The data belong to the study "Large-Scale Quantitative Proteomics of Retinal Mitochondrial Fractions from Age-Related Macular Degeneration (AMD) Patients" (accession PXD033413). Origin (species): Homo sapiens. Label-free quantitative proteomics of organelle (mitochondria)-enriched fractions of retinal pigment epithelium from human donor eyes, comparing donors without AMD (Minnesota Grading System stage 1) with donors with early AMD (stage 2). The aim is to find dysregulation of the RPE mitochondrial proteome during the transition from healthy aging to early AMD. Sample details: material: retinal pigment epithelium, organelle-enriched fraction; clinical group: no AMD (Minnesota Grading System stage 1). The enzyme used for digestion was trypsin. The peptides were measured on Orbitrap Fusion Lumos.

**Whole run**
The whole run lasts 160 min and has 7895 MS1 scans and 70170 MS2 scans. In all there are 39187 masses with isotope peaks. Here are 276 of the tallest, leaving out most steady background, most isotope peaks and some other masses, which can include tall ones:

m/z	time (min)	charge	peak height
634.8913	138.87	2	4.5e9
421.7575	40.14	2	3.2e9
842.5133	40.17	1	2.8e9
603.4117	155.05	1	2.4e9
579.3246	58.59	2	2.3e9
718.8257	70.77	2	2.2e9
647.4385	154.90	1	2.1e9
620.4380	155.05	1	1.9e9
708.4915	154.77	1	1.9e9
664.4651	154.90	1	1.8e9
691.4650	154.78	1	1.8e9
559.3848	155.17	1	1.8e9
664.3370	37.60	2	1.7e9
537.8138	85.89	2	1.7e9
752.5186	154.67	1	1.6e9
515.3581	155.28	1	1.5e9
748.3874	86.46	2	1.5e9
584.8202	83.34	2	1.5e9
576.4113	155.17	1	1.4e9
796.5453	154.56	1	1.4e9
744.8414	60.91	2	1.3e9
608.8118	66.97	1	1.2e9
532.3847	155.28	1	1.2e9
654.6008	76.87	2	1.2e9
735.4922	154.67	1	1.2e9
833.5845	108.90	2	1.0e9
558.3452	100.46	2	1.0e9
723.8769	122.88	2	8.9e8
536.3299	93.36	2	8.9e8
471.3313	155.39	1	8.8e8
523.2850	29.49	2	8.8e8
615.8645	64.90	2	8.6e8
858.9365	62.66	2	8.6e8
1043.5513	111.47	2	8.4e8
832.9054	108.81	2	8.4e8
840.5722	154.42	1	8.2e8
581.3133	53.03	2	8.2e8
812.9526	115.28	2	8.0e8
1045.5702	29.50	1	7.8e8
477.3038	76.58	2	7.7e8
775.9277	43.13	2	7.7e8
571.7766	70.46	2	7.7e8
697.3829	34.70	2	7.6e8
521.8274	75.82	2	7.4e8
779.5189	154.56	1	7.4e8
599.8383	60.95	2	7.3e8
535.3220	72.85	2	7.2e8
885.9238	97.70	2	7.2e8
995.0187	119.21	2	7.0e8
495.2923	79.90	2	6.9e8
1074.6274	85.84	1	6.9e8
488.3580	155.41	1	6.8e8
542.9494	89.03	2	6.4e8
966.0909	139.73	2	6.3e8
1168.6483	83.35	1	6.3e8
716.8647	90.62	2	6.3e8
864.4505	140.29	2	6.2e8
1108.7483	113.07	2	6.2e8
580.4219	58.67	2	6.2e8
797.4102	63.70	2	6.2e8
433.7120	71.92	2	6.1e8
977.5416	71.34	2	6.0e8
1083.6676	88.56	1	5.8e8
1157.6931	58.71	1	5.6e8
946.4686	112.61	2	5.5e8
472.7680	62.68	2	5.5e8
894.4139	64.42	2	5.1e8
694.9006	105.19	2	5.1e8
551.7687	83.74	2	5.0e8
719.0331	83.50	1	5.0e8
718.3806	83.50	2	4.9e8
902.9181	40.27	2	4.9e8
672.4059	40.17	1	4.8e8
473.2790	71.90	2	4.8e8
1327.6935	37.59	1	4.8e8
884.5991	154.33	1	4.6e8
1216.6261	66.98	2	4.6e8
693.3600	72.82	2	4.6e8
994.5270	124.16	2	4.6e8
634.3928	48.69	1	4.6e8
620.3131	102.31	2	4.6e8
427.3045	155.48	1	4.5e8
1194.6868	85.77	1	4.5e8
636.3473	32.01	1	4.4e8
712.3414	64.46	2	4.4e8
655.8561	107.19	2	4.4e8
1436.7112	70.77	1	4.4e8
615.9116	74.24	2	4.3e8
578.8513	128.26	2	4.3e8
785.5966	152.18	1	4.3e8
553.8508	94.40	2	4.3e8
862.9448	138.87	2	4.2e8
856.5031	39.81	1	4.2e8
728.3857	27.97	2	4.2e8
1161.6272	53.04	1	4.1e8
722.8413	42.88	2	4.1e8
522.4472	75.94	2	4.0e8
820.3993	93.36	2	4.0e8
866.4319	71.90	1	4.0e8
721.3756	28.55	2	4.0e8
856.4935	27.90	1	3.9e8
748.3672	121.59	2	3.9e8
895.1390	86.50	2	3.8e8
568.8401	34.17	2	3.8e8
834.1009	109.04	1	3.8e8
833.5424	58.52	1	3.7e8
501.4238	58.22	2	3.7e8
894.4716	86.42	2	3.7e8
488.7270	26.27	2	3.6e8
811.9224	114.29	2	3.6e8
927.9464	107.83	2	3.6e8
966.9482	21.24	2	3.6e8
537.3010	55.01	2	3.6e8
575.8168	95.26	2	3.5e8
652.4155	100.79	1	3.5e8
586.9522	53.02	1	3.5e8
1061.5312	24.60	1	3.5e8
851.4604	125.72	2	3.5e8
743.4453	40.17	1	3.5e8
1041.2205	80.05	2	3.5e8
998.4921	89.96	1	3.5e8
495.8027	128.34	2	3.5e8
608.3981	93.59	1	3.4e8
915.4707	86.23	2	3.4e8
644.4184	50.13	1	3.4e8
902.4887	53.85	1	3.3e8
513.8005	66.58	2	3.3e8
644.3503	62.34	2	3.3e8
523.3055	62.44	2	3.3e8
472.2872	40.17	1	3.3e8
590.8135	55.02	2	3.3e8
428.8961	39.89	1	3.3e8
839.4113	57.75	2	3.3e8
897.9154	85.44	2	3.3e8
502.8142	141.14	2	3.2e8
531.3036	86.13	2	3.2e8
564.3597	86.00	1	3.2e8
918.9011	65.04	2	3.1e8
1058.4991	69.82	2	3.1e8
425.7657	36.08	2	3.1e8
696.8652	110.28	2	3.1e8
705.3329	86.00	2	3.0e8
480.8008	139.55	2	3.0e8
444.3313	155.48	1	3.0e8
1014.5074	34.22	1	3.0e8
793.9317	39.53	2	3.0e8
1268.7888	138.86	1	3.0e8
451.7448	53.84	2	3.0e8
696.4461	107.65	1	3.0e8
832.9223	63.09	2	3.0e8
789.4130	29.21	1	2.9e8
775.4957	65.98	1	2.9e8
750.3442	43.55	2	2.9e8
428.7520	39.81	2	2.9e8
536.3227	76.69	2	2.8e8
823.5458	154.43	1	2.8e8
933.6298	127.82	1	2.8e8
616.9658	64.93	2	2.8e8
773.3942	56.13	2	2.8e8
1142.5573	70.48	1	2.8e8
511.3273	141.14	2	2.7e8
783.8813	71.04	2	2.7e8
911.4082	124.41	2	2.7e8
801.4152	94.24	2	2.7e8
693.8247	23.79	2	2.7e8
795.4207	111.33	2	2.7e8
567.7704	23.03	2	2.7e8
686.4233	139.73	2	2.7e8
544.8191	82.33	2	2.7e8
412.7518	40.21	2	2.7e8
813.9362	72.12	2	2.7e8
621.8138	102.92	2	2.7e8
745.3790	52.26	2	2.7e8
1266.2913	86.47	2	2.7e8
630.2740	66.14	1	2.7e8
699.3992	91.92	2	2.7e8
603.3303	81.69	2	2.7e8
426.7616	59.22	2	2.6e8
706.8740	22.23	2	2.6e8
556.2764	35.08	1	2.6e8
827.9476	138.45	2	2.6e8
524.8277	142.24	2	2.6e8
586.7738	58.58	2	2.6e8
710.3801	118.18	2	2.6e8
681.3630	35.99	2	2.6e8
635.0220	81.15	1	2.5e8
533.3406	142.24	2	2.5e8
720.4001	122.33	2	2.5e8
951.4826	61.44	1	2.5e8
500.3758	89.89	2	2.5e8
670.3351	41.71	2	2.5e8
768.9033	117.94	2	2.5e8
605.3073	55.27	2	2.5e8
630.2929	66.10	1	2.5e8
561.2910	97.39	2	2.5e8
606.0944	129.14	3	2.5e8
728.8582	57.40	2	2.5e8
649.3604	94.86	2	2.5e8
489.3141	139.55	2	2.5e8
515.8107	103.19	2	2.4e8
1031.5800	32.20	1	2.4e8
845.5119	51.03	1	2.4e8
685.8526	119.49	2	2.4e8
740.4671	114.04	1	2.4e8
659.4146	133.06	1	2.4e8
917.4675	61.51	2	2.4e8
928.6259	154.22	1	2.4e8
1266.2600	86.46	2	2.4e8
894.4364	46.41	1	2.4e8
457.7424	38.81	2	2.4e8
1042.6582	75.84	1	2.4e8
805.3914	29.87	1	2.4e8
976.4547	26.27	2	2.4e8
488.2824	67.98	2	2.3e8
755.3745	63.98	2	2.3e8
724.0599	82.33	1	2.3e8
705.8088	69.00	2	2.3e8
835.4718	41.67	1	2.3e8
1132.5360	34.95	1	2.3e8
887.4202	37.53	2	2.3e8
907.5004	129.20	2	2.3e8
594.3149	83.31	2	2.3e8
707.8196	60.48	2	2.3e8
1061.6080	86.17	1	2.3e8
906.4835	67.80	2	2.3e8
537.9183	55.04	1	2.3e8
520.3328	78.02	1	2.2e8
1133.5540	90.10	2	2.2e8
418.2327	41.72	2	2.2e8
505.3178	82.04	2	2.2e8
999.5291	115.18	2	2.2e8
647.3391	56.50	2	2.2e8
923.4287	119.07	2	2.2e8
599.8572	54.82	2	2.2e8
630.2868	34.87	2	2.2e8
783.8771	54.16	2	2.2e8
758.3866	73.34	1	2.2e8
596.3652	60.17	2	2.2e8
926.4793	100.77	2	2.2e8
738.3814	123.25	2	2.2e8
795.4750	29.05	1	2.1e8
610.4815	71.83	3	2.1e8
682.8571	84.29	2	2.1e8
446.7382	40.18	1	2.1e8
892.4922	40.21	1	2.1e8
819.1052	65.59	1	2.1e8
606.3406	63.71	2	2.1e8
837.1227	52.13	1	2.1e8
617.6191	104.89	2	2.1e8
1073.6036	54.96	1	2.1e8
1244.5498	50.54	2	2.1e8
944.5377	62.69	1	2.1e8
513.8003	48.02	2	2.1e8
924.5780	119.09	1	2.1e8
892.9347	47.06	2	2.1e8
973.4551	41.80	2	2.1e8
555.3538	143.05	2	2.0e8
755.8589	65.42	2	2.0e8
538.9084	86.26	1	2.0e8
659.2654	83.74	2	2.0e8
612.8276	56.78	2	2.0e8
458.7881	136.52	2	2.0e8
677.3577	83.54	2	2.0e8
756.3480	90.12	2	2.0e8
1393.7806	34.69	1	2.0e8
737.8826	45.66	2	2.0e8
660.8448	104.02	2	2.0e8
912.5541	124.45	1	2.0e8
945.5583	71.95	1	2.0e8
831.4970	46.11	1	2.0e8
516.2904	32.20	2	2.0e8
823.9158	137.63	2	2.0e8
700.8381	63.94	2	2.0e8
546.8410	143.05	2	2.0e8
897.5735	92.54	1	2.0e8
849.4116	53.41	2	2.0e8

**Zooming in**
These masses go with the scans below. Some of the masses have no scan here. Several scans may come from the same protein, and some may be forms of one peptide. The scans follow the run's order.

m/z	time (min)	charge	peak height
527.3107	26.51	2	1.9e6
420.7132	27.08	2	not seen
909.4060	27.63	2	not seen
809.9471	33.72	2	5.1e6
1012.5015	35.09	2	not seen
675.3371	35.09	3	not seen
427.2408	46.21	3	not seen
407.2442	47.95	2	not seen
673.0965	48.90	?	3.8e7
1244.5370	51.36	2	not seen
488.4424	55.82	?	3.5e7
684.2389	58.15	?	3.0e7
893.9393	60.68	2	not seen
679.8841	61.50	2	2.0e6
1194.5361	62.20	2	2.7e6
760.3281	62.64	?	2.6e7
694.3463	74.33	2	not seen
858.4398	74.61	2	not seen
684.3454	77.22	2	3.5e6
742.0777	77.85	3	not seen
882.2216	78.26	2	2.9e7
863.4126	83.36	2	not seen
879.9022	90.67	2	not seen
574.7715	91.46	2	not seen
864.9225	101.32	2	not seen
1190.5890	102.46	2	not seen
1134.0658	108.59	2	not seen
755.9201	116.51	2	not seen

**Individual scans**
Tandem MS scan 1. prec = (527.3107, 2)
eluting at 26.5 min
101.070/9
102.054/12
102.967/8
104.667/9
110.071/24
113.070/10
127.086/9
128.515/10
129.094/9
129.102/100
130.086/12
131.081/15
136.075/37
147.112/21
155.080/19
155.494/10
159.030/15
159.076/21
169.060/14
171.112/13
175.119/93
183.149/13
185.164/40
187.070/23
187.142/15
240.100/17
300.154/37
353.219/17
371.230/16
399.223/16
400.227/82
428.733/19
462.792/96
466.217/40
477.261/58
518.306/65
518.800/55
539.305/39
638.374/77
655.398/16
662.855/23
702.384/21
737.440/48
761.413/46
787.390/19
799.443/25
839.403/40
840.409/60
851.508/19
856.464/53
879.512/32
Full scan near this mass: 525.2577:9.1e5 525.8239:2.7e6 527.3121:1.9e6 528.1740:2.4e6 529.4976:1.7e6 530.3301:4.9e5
Ions assigned: 175.119 [y(1)]; 400.227 [y(3)]; 655.398 [y(5)]; 462.792 [y(8)++]; 187.070 [b(2)]; 300.154 [b(3)]; 399.223 [b(4)]; 879.512 [b(8)]; 539.305 [y(4)-NH3]; 638.374 [y(5)-NH3]; 737.440 [y(6)-NH3]; 169.060 [b(2)-H2O]; 102.054 [a(1)]; 159.076 [a(2)]; 371.230 [a(4)]; 851.508 [a(8)]; 518.306 [precursor-H2O++]; 518.800 [precursor-NH3++]; 171.112 [int GL]; 101.070 [imm Q]
Possible identities: {"EGLVVRPQR": "98%"}

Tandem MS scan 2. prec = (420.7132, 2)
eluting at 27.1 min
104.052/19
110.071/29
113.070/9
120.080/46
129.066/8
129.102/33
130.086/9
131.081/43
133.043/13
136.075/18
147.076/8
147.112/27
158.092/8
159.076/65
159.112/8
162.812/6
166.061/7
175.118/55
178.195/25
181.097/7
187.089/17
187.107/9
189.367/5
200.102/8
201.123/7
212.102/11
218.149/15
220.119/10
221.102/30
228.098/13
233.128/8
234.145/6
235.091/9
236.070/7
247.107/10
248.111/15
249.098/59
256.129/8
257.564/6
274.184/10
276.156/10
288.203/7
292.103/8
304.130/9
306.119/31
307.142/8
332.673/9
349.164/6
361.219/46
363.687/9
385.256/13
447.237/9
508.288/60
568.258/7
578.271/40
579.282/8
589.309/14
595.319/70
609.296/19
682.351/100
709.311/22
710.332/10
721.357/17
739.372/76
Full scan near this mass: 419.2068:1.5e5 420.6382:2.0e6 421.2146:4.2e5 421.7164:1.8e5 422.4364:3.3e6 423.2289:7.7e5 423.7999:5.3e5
Ions assigned: 175.118 [y(1)]; 274.184 [y(2)]; 361.219 [y(3)]; 508.288 [y(4)]; 595.319 [y(5)]; 682.351 [y(6)]; 739.372 [y(7)]; 159.076 [b(2)]; 158.092 [y(1)-NH3]; 332.673 [y(6)-H2O++]; 721.357 [y(7)-H2O]; 228.098 [b(3)-H2O]; 131.081 [a(2)]; 159.112 [int SV-CO]; 187.107 [int SV]; 120.080 [imm F]
Possible identities: {"TGSSFSVR": "99%"}

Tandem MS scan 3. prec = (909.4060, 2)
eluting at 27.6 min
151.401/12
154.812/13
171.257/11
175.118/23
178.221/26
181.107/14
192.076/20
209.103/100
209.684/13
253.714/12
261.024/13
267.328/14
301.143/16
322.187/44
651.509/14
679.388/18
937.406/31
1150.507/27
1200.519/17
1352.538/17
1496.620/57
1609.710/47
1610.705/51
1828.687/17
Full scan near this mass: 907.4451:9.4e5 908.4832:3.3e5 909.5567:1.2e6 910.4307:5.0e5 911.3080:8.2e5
Ions assigned: 175.118 [y(1)]; 937.406 [y(8)]; 1150.507 [y(10)]; 1496.620 [y(14)]; 1609.710 [y(15)]; 209.103 [b(2)]; 322.187 [b(3)]; 181.107 [a(2)]; 1610.705 [y(15) iso1]
Possible identities: {"AHLGSSDNVATMSNEER": "90%"}

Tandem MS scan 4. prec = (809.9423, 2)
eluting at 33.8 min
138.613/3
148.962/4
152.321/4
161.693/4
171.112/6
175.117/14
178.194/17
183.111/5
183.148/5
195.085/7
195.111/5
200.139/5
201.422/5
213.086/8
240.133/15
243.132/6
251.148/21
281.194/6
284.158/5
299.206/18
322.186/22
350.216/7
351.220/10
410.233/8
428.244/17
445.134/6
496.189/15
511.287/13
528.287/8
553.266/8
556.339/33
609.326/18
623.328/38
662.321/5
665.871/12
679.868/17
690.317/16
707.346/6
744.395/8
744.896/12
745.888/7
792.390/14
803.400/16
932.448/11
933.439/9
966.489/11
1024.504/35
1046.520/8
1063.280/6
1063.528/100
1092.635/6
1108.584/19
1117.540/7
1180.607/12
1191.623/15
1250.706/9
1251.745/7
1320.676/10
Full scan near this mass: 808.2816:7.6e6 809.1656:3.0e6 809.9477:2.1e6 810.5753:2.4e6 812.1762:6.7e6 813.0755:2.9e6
Ions assigned: 511.287 [y(4)]; 966.489 [y(8)]; 1063.528 [y(9)]; 1191.623 [y(10)]; 1320.676 [y(11)]; 745.888 [y(13)++]; 200.139 [b(2)]; 299.206 [b(3)]; 428.244 [b(4)]; 556.339 [b(5)]; 1108.584 [b(10)]; 623.328 [b(11)++]; 679.868 [b(12)++]; 744.395 [b(13)++]; 243.132 [y(2)-H2O]; 1046.520 [y(9)-NH3]; 183.111 [b(2)-NH3]; 281.194 [b(3)-H2O]; 410.233 [b(4)-H2O]; 171.112 [int AV]; 195.111 [int PP]; 251.148 [int HI]; 690.317 [int PPQTEH]; 744.896 [b(13)++ iso1]
Possible identities: {"KAVEKPPQTEHIEL": "99%"}

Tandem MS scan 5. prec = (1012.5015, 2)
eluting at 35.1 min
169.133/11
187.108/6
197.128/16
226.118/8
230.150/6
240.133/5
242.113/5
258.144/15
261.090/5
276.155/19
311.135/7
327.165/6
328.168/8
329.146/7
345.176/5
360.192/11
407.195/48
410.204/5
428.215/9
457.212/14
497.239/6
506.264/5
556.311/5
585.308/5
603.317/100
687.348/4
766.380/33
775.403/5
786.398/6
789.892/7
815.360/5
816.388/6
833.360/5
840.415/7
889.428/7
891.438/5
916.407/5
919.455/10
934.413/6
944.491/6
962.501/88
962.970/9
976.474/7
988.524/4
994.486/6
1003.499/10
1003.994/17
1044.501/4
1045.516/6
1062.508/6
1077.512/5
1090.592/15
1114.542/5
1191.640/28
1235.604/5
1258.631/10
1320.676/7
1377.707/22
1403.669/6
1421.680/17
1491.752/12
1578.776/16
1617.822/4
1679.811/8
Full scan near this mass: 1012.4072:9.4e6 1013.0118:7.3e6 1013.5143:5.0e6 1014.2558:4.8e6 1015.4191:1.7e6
Ions assigned: 276.155 [y(2)]; 407.195 [y(3)]; 506.264 [y(4)]; 603.317 [y(5)]; 766.380 [y(6)]; 962.501 [y(8)]; 1090.592 [y(9)]; 1191.640 [y(10)]; 1320.676 [y(11)]; 1377.707 [y(12)]; 1491.752 [y(13)]; 1578.776 [y(14)]; 789.892 [y(14)++]; 1679.811 [y(15)]; 840.415 [y(15)++]; 919.455 [y(17)++]; 962.970 [y(18)++]; 187.108 [b(2)]; 345.176 [b(4)]; 833.360 [b(9)]; 934.413 [b(10)]; 1062.508 [b(11)]; 1258.631 [b(13)]; 1421.680 [b(14)]; 1617.822 [b(16)]; 258.144 [y(2)-H2O]; 585.308 [y(5)-H2O]; 944.491 [y(8)-H2O]; 226.118 [b(3)-H2O]; 327.165 [b(4)-H2O]; 428.215 [b(5)-H2O]; 815.360 [b(9)-H2O]; 916.407 [b(10)-H2O]; 1044.501 [b(11)-H2O]; 1403.669 [b(14)-H2O]; 1003.499 [precursor-H2O++]; 1003.994 [precursor-NH3++]; 169.133 [int PV-CO]; 197.128 [int PV]; 230.150 [int TK]; 261.090 [int ME]; 328.168 [int PVM]; 360.192 [int PVY]; 457.212 [int PVME]; 556.311 [int PVYPV]; 687.348 [int PVYPVM]
Possible identities: {"VSGTTSNGETKPVYPVMEK": "99%"}

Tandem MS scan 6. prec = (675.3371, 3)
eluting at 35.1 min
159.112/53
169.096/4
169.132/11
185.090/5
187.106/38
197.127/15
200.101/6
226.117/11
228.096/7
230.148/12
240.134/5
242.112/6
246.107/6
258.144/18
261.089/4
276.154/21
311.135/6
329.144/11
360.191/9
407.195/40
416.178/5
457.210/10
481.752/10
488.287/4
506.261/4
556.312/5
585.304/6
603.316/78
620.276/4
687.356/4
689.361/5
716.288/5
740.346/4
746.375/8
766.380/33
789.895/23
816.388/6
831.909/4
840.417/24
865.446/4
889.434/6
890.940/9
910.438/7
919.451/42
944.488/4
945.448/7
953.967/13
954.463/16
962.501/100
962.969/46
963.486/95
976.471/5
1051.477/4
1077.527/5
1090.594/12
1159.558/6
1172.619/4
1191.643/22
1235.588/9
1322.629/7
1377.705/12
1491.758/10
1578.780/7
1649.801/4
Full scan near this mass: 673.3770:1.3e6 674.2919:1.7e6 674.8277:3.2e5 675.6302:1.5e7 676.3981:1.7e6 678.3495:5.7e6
Same neutral mass as scan 5, in a different charge state and at about the same time. Shared peaks include scan 5's y(10), y(12), y(13), y(14), y(14)++, y(15)++, y(17)++ and y(18)++.
Ions assigned: 276.154 [y(2)]; 407.195 [y(3)]; 506.261 [y(4)]; 603.316 [y(5)]; 766.380 [y(6)]; 865.446 [y(7)]; 962.501 [y(8)]; 481.752 [y(8)++]; 1090.594 [y(9)]; 1191.643 [y(10)]; 1377.705 [y(12)]; 689.361 [y(12)++]; 1491.758 [y(13)]; 746.375 [y(13)++]; 1578.780 [y(14)]; 789.895 [y(14)++]; 840.417 [y(15)++]; 890.940 [y(16)++]; 919.451 [y(17)++]; 962.969 [y(18)++]; 187.106 [b(2)]; 1159.558 [b(12)]; 258.144 [y(2)-H2O]; 585.304 [y(5)-H2O]; 944.488 [y(8)-H2O]; 831.909 [y(15)-NH3++]; 910.438 [y(17)-H2O++]; 953.967 [y(18)-H2O++]; 954.463 [y(18)-NH3++]; 169.096 [b(2)-H2O]; 226.117 [b(3)-H2O]; 159.112 [a(2)]; 169.132 [int PV-CO]; 197.127 [int PV]; 228.096 [int SGT-H2O]; 230.148 [int TK]; 246.107 [int SGT]; 261.089 [int ME]; 360.191 [int PVY]; 457.210 [int PVME]; 488.287 [int KPVY]; 556.312 [int PVYPV]; 687.356 [int PVYPVM]
Possible identities: {"VSGTTSNGETKPVYPVMEK": "99%"}

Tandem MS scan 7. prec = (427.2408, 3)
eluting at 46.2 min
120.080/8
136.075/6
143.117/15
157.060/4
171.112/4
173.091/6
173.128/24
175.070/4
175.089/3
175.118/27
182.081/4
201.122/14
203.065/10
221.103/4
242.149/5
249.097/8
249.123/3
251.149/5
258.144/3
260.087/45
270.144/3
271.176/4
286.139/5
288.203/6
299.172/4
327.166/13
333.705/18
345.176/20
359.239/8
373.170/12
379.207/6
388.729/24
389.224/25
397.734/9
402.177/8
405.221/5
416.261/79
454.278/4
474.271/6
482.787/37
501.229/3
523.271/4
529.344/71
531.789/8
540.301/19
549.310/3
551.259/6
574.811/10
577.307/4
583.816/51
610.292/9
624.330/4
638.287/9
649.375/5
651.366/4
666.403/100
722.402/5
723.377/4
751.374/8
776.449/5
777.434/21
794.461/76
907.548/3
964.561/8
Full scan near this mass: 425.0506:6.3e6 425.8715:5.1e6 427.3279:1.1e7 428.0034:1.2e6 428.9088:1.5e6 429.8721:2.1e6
Ions assigned: 175.118 [y(1)]; 288.203 [y(2)]; 359.239 [y(3)]; 416.261 [y(4)]; 529.344 [y(5)]; 666.403 [y(6)]; 333.705 [y(6)++]; 794.461 [y(7)]; 397.734 [y(7)++]; 907.548 [y(8)]; 454.278 [y(8)++]; 964.561 [y(9)]; 482.787 [y(9)++]; 540.301 [y(10)++]; 583.816 [y(11)++]; 201.122 [b(2)]; 373.170 [b(4)]; 751.374 [b(7)]; 271.176 [y(2)-NH3]; 649.375 [y(6)-NH3]; 777.434 [y(7)-NH3]; 389.224 [y(7)-NH3++]; 474.271 [y(9)-NH3++]; 531.789 [y(10)-NH3++]; 574.811 [y(11)-H2O++]; 173.128 [a(2)]; 345.176 [a(4)]; 723.377 [a(7)]; 143.117 [int GI-CO]; 171.112 [int GI]; 175.070 [int SD-CO]; 203.065 [int SD]; 242.149 [int IQ]; 251.149 [int HL]; 260.087 [int SDG]; 286.139 [int DGI]; 299.172 [int GIQ]; 379.207 [int IQH]
Possible identities: {"ISDGIQHLGALR": "99%"}

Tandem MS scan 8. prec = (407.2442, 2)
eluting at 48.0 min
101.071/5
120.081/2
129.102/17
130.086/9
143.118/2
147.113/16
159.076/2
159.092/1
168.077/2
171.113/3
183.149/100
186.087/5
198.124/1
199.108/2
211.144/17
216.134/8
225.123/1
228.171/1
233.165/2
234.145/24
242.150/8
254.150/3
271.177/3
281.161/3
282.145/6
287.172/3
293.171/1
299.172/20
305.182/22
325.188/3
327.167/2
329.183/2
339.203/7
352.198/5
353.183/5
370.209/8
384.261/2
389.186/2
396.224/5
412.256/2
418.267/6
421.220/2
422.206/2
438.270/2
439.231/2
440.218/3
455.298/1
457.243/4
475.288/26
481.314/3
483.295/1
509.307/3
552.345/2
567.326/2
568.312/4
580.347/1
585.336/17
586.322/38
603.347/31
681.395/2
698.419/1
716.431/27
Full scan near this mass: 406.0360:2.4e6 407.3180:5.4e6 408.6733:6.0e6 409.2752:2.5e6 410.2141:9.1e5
Ions assigned: 147.113 [y(1)]; 234.145 [y(2)]; 305.182 [y(3)]; 418.267 [y(4)]; 475.288 [y(5)]; 603.347 [y(6)]; 716.431 [y(7)]; 211.144 [b(2)]; 339.203 [b(3)]; 396.224 [b(4)]; 509.307 [b(5)]; 580.347 [b(6)]; 129.102 [y(1)-H2O]; 130.086 [y(1)-NH3]; 216.134 [y(2)-H2O]; 287.172 [y(3)-H2O]; 585.336 [y(6)-H2O]; 586.322 [y(6)-NH3]; 293.171 [y(6)-H2O++]; 698.419 [y(7)-H2O]; 183.149 [a(2)]; 481.314 [a(5)]; 143.118 [int GL-CO]; 159.076 [int AS]; 171.113 [int GL]; 186.087 [int QG]; 242.150 [int IQ]; 299.172 [int IQG]; 329.183 [int GLAS]; 370.209 [int QGLA]; 412.256 [int IQGL]; 101.071 [imm Q]
Possible identities: {"PIQGLASK": "99%"}

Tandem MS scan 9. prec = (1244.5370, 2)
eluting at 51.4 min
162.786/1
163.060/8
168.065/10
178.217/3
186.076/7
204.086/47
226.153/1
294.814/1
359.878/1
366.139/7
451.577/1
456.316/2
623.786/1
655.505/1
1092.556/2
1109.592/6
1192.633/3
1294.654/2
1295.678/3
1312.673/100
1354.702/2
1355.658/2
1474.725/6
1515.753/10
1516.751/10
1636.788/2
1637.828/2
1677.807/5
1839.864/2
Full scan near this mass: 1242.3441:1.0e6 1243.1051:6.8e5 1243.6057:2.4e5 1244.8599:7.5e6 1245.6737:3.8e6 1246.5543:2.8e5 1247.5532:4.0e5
Ions assigned: nothing assigned
Possible identities: no reliable match

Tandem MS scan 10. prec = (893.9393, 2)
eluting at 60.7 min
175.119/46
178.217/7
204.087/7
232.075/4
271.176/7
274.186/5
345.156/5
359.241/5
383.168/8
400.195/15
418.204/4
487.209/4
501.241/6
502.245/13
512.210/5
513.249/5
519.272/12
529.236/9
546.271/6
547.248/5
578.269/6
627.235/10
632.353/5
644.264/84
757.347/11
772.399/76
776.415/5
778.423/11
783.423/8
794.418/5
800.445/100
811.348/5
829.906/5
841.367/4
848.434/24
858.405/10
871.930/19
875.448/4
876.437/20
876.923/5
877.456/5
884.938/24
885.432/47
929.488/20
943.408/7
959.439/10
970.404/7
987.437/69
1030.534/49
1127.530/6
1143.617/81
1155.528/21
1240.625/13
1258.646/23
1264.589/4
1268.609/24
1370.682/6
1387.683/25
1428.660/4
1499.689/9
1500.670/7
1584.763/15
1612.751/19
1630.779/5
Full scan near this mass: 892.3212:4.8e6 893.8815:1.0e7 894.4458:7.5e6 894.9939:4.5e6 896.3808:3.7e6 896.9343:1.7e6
Ions assigned: 175.119 [y(1)]; 359.241 [y(3)]; 519.272 [y(4)]; 632.353 [y(5)]; 800.445 [y(7)]; 929.488 [y(8)]; 1030.534 [y(9)]; 1143.617 [y(10)]; 1258.646 [y(11)]; 1387.683 [y(12)]; 772.399 [y(13)++]; 829.906 [y(14)++]; 400.195 [b(4)]; 529.236 [b(5)]; 644.264 [b(6)]; 757.347 [b(7)]; 987.437 [b(9)]; 1155.528 [b(11)]; 578.269 [b(11)++]; 1268.609 [b(12)]; 1499.689 [b(14)]; 1612.751 [b(15)]; 271.176 [y(2)-NH3]; 502.245 [y(4)-NH3]; 783.423 [y(7)-NH3]; 1240.625 [y(11)-H2O]; 383.168 [b(4)-NH3]; 512.210 [b(5)-NH3]; 627.235 [b(6)-NH3]; 841.367 [b(8)-NH3]; 970.404 [b(9)-NH3]; 501.241 [a(5)]; 959.439 [a(9)]; 1127.530 [a(11)]; 1584.763 [a(15)]; 884.938 [precursor-H2O++]; 885.432 [precursor-NH3++]; 232.075 [int C(cam)A]; 345.156 [int AIC(cam)]; 513.249 [int PAIC(cam)A]
Possible identities: {"AGDREDITEPAIC(cam)ALR": "99%"}

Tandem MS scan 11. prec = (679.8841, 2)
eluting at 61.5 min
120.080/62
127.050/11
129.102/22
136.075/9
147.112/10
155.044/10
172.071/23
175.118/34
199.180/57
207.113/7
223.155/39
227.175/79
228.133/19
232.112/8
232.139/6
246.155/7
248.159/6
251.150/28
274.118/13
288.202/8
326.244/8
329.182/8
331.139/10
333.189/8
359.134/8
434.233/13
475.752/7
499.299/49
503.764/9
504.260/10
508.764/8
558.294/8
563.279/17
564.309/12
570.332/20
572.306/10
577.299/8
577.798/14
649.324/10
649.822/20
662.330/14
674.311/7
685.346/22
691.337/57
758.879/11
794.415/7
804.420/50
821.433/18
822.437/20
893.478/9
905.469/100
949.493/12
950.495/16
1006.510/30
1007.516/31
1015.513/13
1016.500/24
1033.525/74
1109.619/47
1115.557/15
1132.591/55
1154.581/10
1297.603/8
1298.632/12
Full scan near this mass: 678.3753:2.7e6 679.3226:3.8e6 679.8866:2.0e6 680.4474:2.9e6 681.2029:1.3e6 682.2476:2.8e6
Ions assigned: 175.118 [y(1)]; 232.139 [y(2)]; 333.189 [y(3)]; 434.233 [y(4)]; 563.279 [y(5)]; 691.337 [y(6)]; 804.420 [y(7)]; 905.469 [y(8)]; 1033.525 [y(9)]; 1132.591 [y(10)]; 227.175 [b(2)]; 326.244 [b(3)]; 674.311 [y(6)-NH3]; 1015.513 [y(9)-H2O]; 1016.500 [y(9)-NH3]; 1115.557 [y(10)-NH3]; 558.294 [y(10)-NH3++]; 1109.619 [b(10)-H2O]; 199.180 [a(2)]; 228.133 [int VQ]; 329.182 [int VQT]
Possible identities: {"LLVQTIQETTGR": "99%"}
Probably mixed in: GNFGGSFAGSFGGAGGHAPGVAR, 3+, precursor 678.99. Ions: 172.071 [b(2)]; 246.155 [y(2)]; 499.299 [y(5)]; 570.332 [y(6)]; 821.433 [y(9)]; 949.493 [y(11)]; 1006.510 [y(12)]

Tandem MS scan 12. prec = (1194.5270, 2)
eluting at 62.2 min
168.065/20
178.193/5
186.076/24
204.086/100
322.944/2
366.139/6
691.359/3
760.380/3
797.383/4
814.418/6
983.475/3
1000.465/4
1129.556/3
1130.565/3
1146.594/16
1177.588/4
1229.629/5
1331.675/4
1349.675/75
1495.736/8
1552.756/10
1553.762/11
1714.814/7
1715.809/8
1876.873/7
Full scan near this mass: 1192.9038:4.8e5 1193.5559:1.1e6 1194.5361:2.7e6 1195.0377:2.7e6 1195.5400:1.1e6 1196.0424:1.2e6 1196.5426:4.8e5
Ions assigned: 691.359 [y(5)]; 814.418 [b(7)]; 797.383 [b(7)-NH3]; 983.475 [b(8)-NH3]; 168.065 [HexNAc-2H2O]; 186.076 [HexNAc-H2O]; 204.086 [HexNAc]; 366.139 [HexHexNAc]; 1146.594 [Y0]; 1349.675 [Y1]; 1495.736 [Y1+Fuc]; 1552.756 [Y2]; 1714.814 [Y3]; 1876.873 [Y4]; 1553.762 [Y2 iso1]; 1715.809 [Y3 iso1]
Possible identities: {"VIN(HexNAc3Hex3Fuc1)ETWAWK": "90%"}

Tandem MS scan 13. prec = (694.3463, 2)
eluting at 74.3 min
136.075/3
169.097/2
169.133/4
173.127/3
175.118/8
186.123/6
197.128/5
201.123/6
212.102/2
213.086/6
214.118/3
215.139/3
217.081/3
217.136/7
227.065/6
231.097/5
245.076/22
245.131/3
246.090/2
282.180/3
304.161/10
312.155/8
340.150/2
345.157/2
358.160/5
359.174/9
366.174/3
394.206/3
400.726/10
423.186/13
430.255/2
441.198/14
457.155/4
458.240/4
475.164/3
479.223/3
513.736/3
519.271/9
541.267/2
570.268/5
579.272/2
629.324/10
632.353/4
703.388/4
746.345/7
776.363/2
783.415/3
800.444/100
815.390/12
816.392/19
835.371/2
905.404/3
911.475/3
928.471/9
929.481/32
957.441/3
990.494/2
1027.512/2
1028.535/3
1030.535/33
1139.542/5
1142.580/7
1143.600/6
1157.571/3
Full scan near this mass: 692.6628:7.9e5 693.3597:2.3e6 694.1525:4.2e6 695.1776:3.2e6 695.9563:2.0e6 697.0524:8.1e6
Relative to scan 10, the neutral mass is about 399.19 Da lighter. Recurring here: that scan's y(1), y(4), y(5), y(7), y(8) and y(9). Moved by the same mass: that scan's b(6) to 245.076 (b(2) here), b(7) to 358.160 (b(3) here).
Ions assigned: 175.118 [y(1)]; 519.271 [y(4)]; 632.353 [y(5)]; 703.388 [y(6)]; 800.444 [y(7)]; 400.726 [y(7)++]; 929.481 [y(8)]; 1030.535 [y(9)]; 245.076 [b(2)]; 358.160 [b(3)]; 783.415 [y(7)-NH3]; 911.475 [y(8)-H2O]; 227.065 [b(2)-H2O]; 340.150 [b(3)-H2O]; 441.198 [b(4)-H2O]; 217.081 [a(2)]; 169.097 [int PA]; 197.128 [int IT-H2O]; 213.086 [int TE-H2O]; 215.139 [int IT]; 231.097 [int TE]; 282.180 [int PAI]; 345.157 [int AIC(cam)]; 458.240 [int IC(cam)AL]
Possible identities: {"EDITEPAIC(cam)ALR": "99%"}

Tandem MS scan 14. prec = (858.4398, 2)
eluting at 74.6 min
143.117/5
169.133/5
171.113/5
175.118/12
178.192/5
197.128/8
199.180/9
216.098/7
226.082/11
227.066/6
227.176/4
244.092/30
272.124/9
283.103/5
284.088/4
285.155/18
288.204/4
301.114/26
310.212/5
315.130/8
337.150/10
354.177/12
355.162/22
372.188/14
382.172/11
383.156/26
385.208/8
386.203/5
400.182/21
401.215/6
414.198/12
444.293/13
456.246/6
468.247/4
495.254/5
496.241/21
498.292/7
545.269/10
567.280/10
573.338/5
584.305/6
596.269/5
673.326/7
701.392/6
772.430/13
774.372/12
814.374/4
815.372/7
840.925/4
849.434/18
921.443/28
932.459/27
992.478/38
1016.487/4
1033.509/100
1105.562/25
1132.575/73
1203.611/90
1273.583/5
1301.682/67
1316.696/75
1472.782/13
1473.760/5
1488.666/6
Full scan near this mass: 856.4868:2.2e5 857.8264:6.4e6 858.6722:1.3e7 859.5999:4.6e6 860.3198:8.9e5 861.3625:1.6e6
Ions assigned: 175.118 [y(1)]; 288.204 [y(2)]; 444.293 [y(4)]; 573.338 [y(5)]; 701.392 [y(6)]; 772.430 [y(7)]; 932.459 [y(8)]; 1033.509 [y(9)]; 1132.575 [y(10)]; 1203.611 [y(11)]; 1316.696 [y(12)]; 1472.782 [y(14)]; 244.092 [b(2)]; 301.114 [b(3)]; 400.182 [b(4)]; 584.305 [b(6)]; 1016.487 [y(9)-NH3]; 226.082 [b(2)-H2O]; 227.066 [b(2)-NH3]; 283.103 [b(3)-H2O]; 284.088 [b(3)-NH3]; 382.172 [b(4)-H2O]; 383.156 [b(4)-NH3]; 495.254 [b(5)-H2O]; 496.241 [b(5)-NH3]; 567.280 [b(6)-NH3]; 216.098 [a(2)]; 372.188 [a(4)]; 849.434 [precursor-H2O++]; 143.117 [int AV-CO]; 171.113 [int AV]; 272.124 [int DGV]; 315.130 [int QEG]; 385.208 [int DGVL]; 414.198 [int QEGV]
Possible identities: {"QDGVLAVTC(cam)AQEGVIR": "99%"}

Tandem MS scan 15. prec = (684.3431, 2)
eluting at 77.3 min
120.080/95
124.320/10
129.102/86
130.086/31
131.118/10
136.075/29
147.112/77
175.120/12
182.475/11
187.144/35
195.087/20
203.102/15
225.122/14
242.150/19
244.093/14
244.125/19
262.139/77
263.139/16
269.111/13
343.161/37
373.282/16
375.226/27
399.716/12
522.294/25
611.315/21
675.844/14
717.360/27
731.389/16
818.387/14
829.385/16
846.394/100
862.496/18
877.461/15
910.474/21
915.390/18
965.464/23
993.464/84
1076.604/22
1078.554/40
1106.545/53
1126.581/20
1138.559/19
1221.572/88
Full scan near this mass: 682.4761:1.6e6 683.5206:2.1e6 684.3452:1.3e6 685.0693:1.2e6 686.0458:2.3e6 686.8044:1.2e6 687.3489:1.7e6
Ions assigned: 147.112 [y(1)]; 262.139 [y(2)]; 375.226 [y(3)]; 522.294 [y(4)]; 717.360 [b(7)]; 846.394 [b(8)]; 993.464 [b(9)]; 1106.545 [b(10)]; 1221.572 [b(11)]; 129.102 [y(1)-H2O]; 130.086 [y(1)-NH3]; 965.464 [a(9)]; 1078.554 [a(10)]; 120.080 [imm F]
Possible identities: {"RMGIGMAEFLDK": "90%"}

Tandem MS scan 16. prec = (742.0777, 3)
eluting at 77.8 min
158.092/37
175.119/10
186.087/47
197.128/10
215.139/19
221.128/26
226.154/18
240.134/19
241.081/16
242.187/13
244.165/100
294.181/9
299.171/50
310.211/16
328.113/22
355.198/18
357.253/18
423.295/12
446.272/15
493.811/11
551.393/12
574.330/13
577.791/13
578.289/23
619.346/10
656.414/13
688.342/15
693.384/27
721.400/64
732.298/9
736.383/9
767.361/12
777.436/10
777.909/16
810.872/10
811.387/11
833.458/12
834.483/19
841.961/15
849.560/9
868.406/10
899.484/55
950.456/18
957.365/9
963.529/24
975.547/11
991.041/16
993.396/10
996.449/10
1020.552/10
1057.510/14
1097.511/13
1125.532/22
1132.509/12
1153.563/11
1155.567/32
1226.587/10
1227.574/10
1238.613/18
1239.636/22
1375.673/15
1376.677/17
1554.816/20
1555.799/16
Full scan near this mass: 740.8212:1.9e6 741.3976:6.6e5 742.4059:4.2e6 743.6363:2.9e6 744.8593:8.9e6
Ions assigned: 244.165 [y(2)]; 1125.532 [y(9)]; 1238.613 [y(10)]; 1375.673 [y(11)]; 688.342 [y(11)++]; 899.484 [y(15)++]; 963.529 [y(16)++]; 186.087 [b(2)]; 299.171 [b(3)]; 849.560 [b(8)]; 493.811 [b(9)++]; 991.041 [b(17)++]; 226.154 [y(2)-H2O]; 355.198 [y(3)-H2O]; 841.961 [y(14)-H2O++]; 158.092 [a(2)]; 310.211 [int PVL]; 423.295 [int PVLI]; 1376.677 [y(11) iso1]
Possible identities: {"NAIKPVLIHLDNHSLWEPK": "90%"}

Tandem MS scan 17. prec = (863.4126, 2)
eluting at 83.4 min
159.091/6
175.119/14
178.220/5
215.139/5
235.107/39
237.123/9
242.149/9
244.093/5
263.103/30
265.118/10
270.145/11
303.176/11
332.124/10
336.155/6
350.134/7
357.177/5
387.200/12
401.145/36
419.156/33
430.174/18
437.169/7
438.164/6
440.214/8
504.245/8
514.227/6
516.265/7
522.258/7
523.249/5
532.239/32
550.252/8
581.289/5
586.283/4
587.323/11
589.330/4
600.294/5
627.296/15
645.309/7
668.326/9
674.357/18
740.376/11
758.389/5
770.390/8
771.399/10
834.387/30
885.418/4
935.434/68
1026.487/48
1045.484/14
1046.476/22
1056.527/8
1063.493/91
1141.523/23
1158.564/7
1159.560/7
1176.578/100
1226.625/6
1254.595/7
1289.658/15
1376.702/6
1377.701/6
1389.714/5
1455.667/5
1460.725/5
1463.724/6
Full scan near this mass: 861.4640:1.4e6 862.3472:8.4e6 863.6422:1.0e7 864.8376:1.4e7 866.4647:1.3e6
Ions assigned: 175.119 [y(1)]; 303.176 [y(2)]; 587.323 [y(5)]; 674.357 [y(6)]; 834.387 [y(7)]; 935.434 [y(8)]; 1063.493 [y(9)]; 1176.578 [y(10)]; 1289.658 [y(11)]; 1376.702 [y(12)]; 1463.724 [y(13)]; 263.103 [b(2)]; 350.134 [b(3)]; 437.169 [b(4)]; 550.252 [b(5)]; 1045.484 [y(9)-H2O]; 1046.476 [y(9)-NH3]; 523.249 [y(9)-H2O++]; 1158.564 [y(10)-H2O]; 1159.560 [y(10)-NH3]; 332.124 [b(3)-H2O]; 419.156 [b(4)-H2O]; 532.239 [b(5)-H2O]; 235.107 [a(2)]; 522.258 [a(5)]; 242.149 [int IQ]; 1377.701 [y(12) iso1]
Possible identities: {"DFSSIIQTC(cam)SGNIQR": "99%"}

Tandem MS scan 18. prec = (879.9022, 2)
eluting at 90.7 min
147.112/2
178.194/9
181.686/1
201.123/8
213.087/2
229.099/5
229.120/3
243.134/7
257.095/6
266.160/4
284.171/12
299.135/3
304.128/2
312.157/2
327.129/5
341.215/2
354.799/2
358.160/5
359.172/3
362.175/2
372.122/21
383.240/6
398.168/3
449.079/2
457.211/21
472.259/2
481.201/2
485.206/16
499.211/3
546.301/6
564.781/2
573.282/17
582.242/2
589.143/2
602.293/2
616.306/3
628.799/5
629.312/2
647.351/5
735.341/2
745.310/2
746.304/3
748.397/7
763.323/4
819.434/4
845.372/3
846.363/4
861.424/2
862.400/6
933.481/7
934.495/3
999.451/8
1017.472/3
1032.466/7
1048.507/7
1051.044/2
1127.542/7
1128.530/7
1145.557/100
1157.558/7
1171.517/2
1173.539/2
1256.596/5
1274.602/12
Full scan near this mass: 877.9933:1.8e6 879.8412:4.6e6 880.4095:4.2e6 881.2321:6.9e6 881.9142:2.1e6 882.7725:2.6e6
Ions assigned: 147.112 [y(1)]; 284.171 [y(2)]; 383.240 [y(3)]; 546.301 [y(4)]; 647.351 [y(5)]; 748.397 [y(6)]; 819.434 [y(7)]; 933.481 [y(8)]; 1048.507 [y(9)]; 1145.557 [y(10)]; 573.282 [y(10)++]; 1274.602 [y(11)]; 257.095 [b(2)]; 372.122 [b(3)]; 485.206 [b(4)]; 266.160 [y(2)-H2O]; 1127.542 [y(10)-H2O]; 1128.530 [y(10)-NH3]; 1256.596 [y(11)-H2O]; 628.799 [y(11)-H2O++]; 229.099 [a(2)]; 457.211 [a(4)]; 201.123 [int ID-CO]; 213.087 [int PD]; 229.120 [int ID]; 243.134 [int LE]; 327.129 [int PDN]; 358.160 [int DLE]; 398.168 [int PDNA]; 499.211 [int PDNAT]
Possible identities: {"C(pyrocam)IDLEPDNATTYVHK": "75%"}

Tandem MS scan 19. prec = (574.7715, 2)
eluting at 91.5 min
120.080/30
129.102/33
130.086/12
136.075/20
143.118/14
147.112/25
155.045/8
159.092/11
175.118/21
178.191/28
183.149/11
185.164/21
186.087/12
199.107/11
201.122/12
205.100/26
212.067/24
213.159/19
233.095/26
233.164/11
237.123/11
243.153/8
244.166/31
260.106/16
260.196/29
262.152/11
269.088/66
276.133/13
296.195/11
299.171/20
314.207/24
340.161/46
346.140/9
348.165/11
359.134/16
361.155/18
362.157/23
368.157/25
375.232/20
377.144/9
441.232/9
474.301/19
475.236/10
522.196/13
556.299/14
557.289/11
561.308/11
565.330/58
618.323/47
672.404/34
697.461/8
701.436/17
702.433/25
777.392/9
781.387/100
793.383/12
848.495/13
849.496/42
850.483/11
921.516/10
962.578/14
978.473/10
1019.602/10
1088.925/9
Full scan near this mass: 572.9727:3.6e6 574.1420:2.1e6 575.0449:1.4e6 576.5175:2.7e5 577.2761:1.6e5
Ions assigned: 147.112 [y(1)]; 260.196 [y(2)]; 561.308 [y(4)]; 618.323 [y(5)]; 781.387 [y(6)]; 155.045 [b(2)]; 212.067 [b(3)]; 269.088 [b(4)]; 368.157 [b(5)]; 129.102 [y(1)-H2O]; 130.086 [y(1)-NH3]; 340.161 [a(5)]; 359.134 [int GWD]; 522.196 [int YGWD]; 136.075 [imm Y]; 159.092 [imm W]
Possible identities: {"GN(-nh3)GGVYGWDLK": "70%"}

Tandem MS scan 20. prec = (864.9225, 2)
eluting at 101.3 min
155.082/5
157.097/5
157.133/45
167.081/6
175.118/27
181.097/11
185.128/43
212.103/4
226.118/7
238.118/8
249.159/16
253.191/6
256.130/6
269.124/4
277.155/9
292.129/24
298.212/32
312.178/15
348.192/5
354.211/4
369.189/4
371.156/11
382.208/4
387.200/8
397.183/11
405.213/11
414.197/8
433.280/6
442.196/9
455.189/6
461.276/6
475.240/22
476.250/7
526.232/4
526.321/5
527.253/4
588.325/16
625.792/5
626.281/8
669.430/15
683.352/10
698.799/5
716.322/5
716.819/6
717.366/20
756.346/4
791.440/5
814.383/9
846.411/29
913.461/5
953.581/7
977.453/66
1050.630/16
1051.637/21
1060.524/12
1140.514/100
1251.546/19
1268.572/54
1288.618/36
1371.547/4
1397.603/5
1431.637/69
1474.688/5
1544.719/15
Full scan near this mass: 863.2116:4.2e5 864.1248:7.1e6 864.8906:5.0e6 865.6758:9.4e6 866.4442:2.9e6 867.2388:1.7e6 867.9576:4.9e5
Ions assigned: 175.118 [y(1)]; 312.178 [y(2)]; 475.240 [y(3)]; 588.325 [y(4)]; 717.366 [y(5)]; 846.411 [y(6)]; 977.453 [y(7)]; 1140.514 [y(8)]; 1268.572 [y(9)]; 1431.637 [y(10)]; 716.322 [y(10)++]; 1544.719 [y(11)]; 185.128 [b(2)]; 298.212 [b(3)]; 461.276 [b(4)]; 1251.546 [y(9)-NH3]; 626.281 [y(9)-NH3++]; 157.133 [a(2)]; 433.280 [a(4)]; 249.159 [int IY-CO]; 277.155 [int IY]; 292.129 [int YQ]; 405.213 [int IYQ]; 455.189 [int YQY]; 716.819 [y(10)++ iso1]
Possible identities: {"AIIYQYMEEIYHR": "99%"}

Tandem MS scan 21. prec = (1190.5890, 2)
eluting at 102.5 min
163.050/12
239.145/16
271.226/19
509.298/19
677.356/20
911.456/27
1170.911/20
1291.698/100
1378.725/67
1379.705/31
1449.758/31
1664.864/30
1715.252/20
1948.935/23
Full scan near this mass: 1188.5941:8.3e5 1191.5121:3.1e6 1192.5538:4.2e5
Ions assigned: 677.356 [y(7)]; 911.456 [y(9)]; 1291.698 [y(13)]; 1378.725 [y(14)]; 1449.758 [y(15)]; 1664.864 [y(17)]
Possible identities: {"AGDQLGSSSQASPGLLSFSVASASR": "90%"}

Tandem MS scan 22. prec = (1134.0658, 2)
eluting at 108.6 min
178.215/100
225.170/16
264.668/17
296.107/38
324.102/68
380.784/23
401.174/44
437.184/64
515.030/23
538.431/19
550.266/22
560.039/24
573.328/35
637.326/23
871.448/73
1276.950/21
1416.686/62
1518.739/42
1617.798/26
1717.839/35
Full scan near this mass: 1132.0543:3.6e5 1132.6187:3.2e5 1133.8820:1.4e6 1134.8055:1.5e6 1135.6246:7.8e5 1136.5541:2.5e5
Ions assigned: 573.328 [y(5)]; 871.448 [y(9)]; 1416.686 [y(14)]; 1717.839 [y(17)]; 324.102 [b(2)]; 437.184 [b(3)]; 550.266 [b(4)]; 296.107 [a(2)]
Possible identities: {"C(cam)YLITVTPVYADGPGSPESIK": "90%"}

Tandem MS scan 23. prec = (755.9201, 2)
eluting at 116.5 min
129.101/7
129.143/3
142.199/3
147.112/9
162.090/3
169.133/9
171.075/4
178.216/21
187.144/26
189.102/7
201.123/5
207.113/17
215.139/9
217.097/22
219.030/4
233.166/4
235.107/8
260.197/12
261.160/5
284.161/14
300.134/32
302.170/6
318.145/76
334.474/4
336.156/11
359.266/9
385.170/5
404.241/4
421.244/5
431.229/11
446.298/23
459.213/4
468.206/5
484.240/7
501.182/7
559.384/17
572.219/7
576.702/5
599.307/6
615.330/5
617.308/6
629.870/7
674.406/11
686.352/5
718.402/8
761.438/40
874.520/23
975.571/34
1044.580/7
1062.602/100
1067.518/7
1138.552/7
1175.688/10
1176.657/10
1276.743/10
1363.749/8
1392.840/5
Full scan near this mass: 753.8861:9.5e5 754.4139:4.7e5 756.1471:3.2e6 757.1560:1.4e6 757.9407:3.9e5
Ions assigned: 147.112 [y(1)]; 260.197 [y(2)]; 359.266 [y(3)]; 446.298 [y(4)]; 559.384 [y(5)]; 674.406 [y(6)]; 761.438 [y(7)]; 874.520 [y(8)]; 975.571 [y(9)]; 1062.602 [y(10)]; 1175.688 [y(11)]; 1276.743 [y(12)]; 1363.749 [y(13)]; 235.107 [b(2)]; 336.156 [b(3)]; 129.101 [y(1)-H2O]; 1044.580 [y(10)-H2O]; 629.870 [y(12)-H2O++]; 217.097 [b(2)-H2O]; 318.145 [b(3)-H2O]; 431.229 [b(4)-H2O]; 207.113 [a(2)]; 187.144 [int TI-CO]; 201.123 [int IS]; 215.139 [int TI]; 284.161 [int STI-H2O]; 302.170 [int STI]
Possible identities: {"FSTISTLSDISVLK": "99%"}

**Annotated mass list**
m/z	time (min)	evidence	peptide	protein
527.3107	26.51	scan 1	EGLVVRPQR	MRPS26
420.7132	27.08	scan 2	TGSSFSVR	ACOT8
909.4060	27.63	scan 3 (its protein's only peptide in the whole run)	AHLGSSDNVATMSNEER	FAM169A (rests on one peptide)
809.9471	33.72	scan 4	KAVEKPPQTEHIEL	CES1
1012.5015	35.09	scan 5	VSGTTSNGETKPVYPVMEK	SLC6A13
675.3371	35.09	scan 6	VSGTTSNGETKPVYPVMEK	SLC6A13
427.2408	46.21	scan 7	ISDGIQHLGALR	SLC6A13
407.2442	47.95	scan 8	PIQGLASK	COX4I1
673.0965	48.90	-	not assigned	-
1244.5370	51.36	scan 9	not assigned	-
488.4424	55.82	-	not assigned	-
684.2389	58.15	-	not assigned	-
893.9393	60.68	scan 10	AGDREDITEPAIC(cam)ALR	CTNNB1
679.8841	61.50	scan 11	LLVQTIQETTGR	WDR81
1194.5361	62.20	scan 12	VIN(HexNAc3Hex3Fuc1)ETWAWK	HYOU1
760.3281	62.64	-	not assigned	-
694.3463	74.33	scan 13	EDITEPAIC(cam)ALR	CTNNB1
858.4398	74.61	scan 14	QDGVLAVTC(cam)AQEGVIR	ACOT8
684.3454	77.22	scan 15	RMGIGMAEFLDK	FDFT1
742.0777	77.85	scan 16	NAIKPVLIHLDNHSLWEPK	EFR3B
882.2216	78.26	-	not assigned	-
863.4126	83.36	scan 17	DFSSIIQTC(cam)SGNIQR	STX12
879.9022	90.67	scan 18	C(pyrocam)IDLEPDNATTYVHK (uncertain)	TOMM70, if the peptide is right
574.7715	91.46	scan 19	GN(-nh3)GGVYGWDLK (uncertain)	DPM1, if the peptide is right
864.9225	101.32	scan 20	AIIYQYMEEIYHR	FDFT1
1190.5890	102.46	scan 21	AGDQLGSSSQASPGLLSFSVASASR	WDR81
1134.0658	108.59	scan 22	C(cam)YLITVTPVYADGPGSPESIK	IL6ST
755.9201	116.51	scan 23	FSTISTLSDISVLK	EFR3B

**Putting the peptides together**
- Scans 2 and 14: 2 peptides of Acyl-coenzyme A thioesterase 8 (ACOT8, O14734). These scans cover residues 103-110 and 294-309 of its 319 residues.
- Scans 5, 6 and 7: 2 peptides of Sodium- and chloride-dependent GABA transporter 2 (SLC6A13, Q9NSD5). These scans cover residues 5-23 and 194-205 of its 602 residues.
- Scans 10 and 13: 2 peptides of Catenin beta-1 (CTNNB1, P35222). These scans cover residues 454-469 of its 781 residues.
- Scans 11 and 21: 2 peptides of WD repeat-containing protein 81 (WDR81, Q562E7). These scans cover residues 608-619 and 675-699 of its 1941 residues.
- Scans 15 and 20: 2 peptides of Squalene synthase (FDFT1, P37268). These scans cover residues 149-160 and 336-348 of its 417 residues.
- Scans 16 and 23: 2 peptides of Protein EFR3 homolog B (EFR3B, Q9Y2G0). These scans cover residues 250-268 and 491-504 of its 817 residues.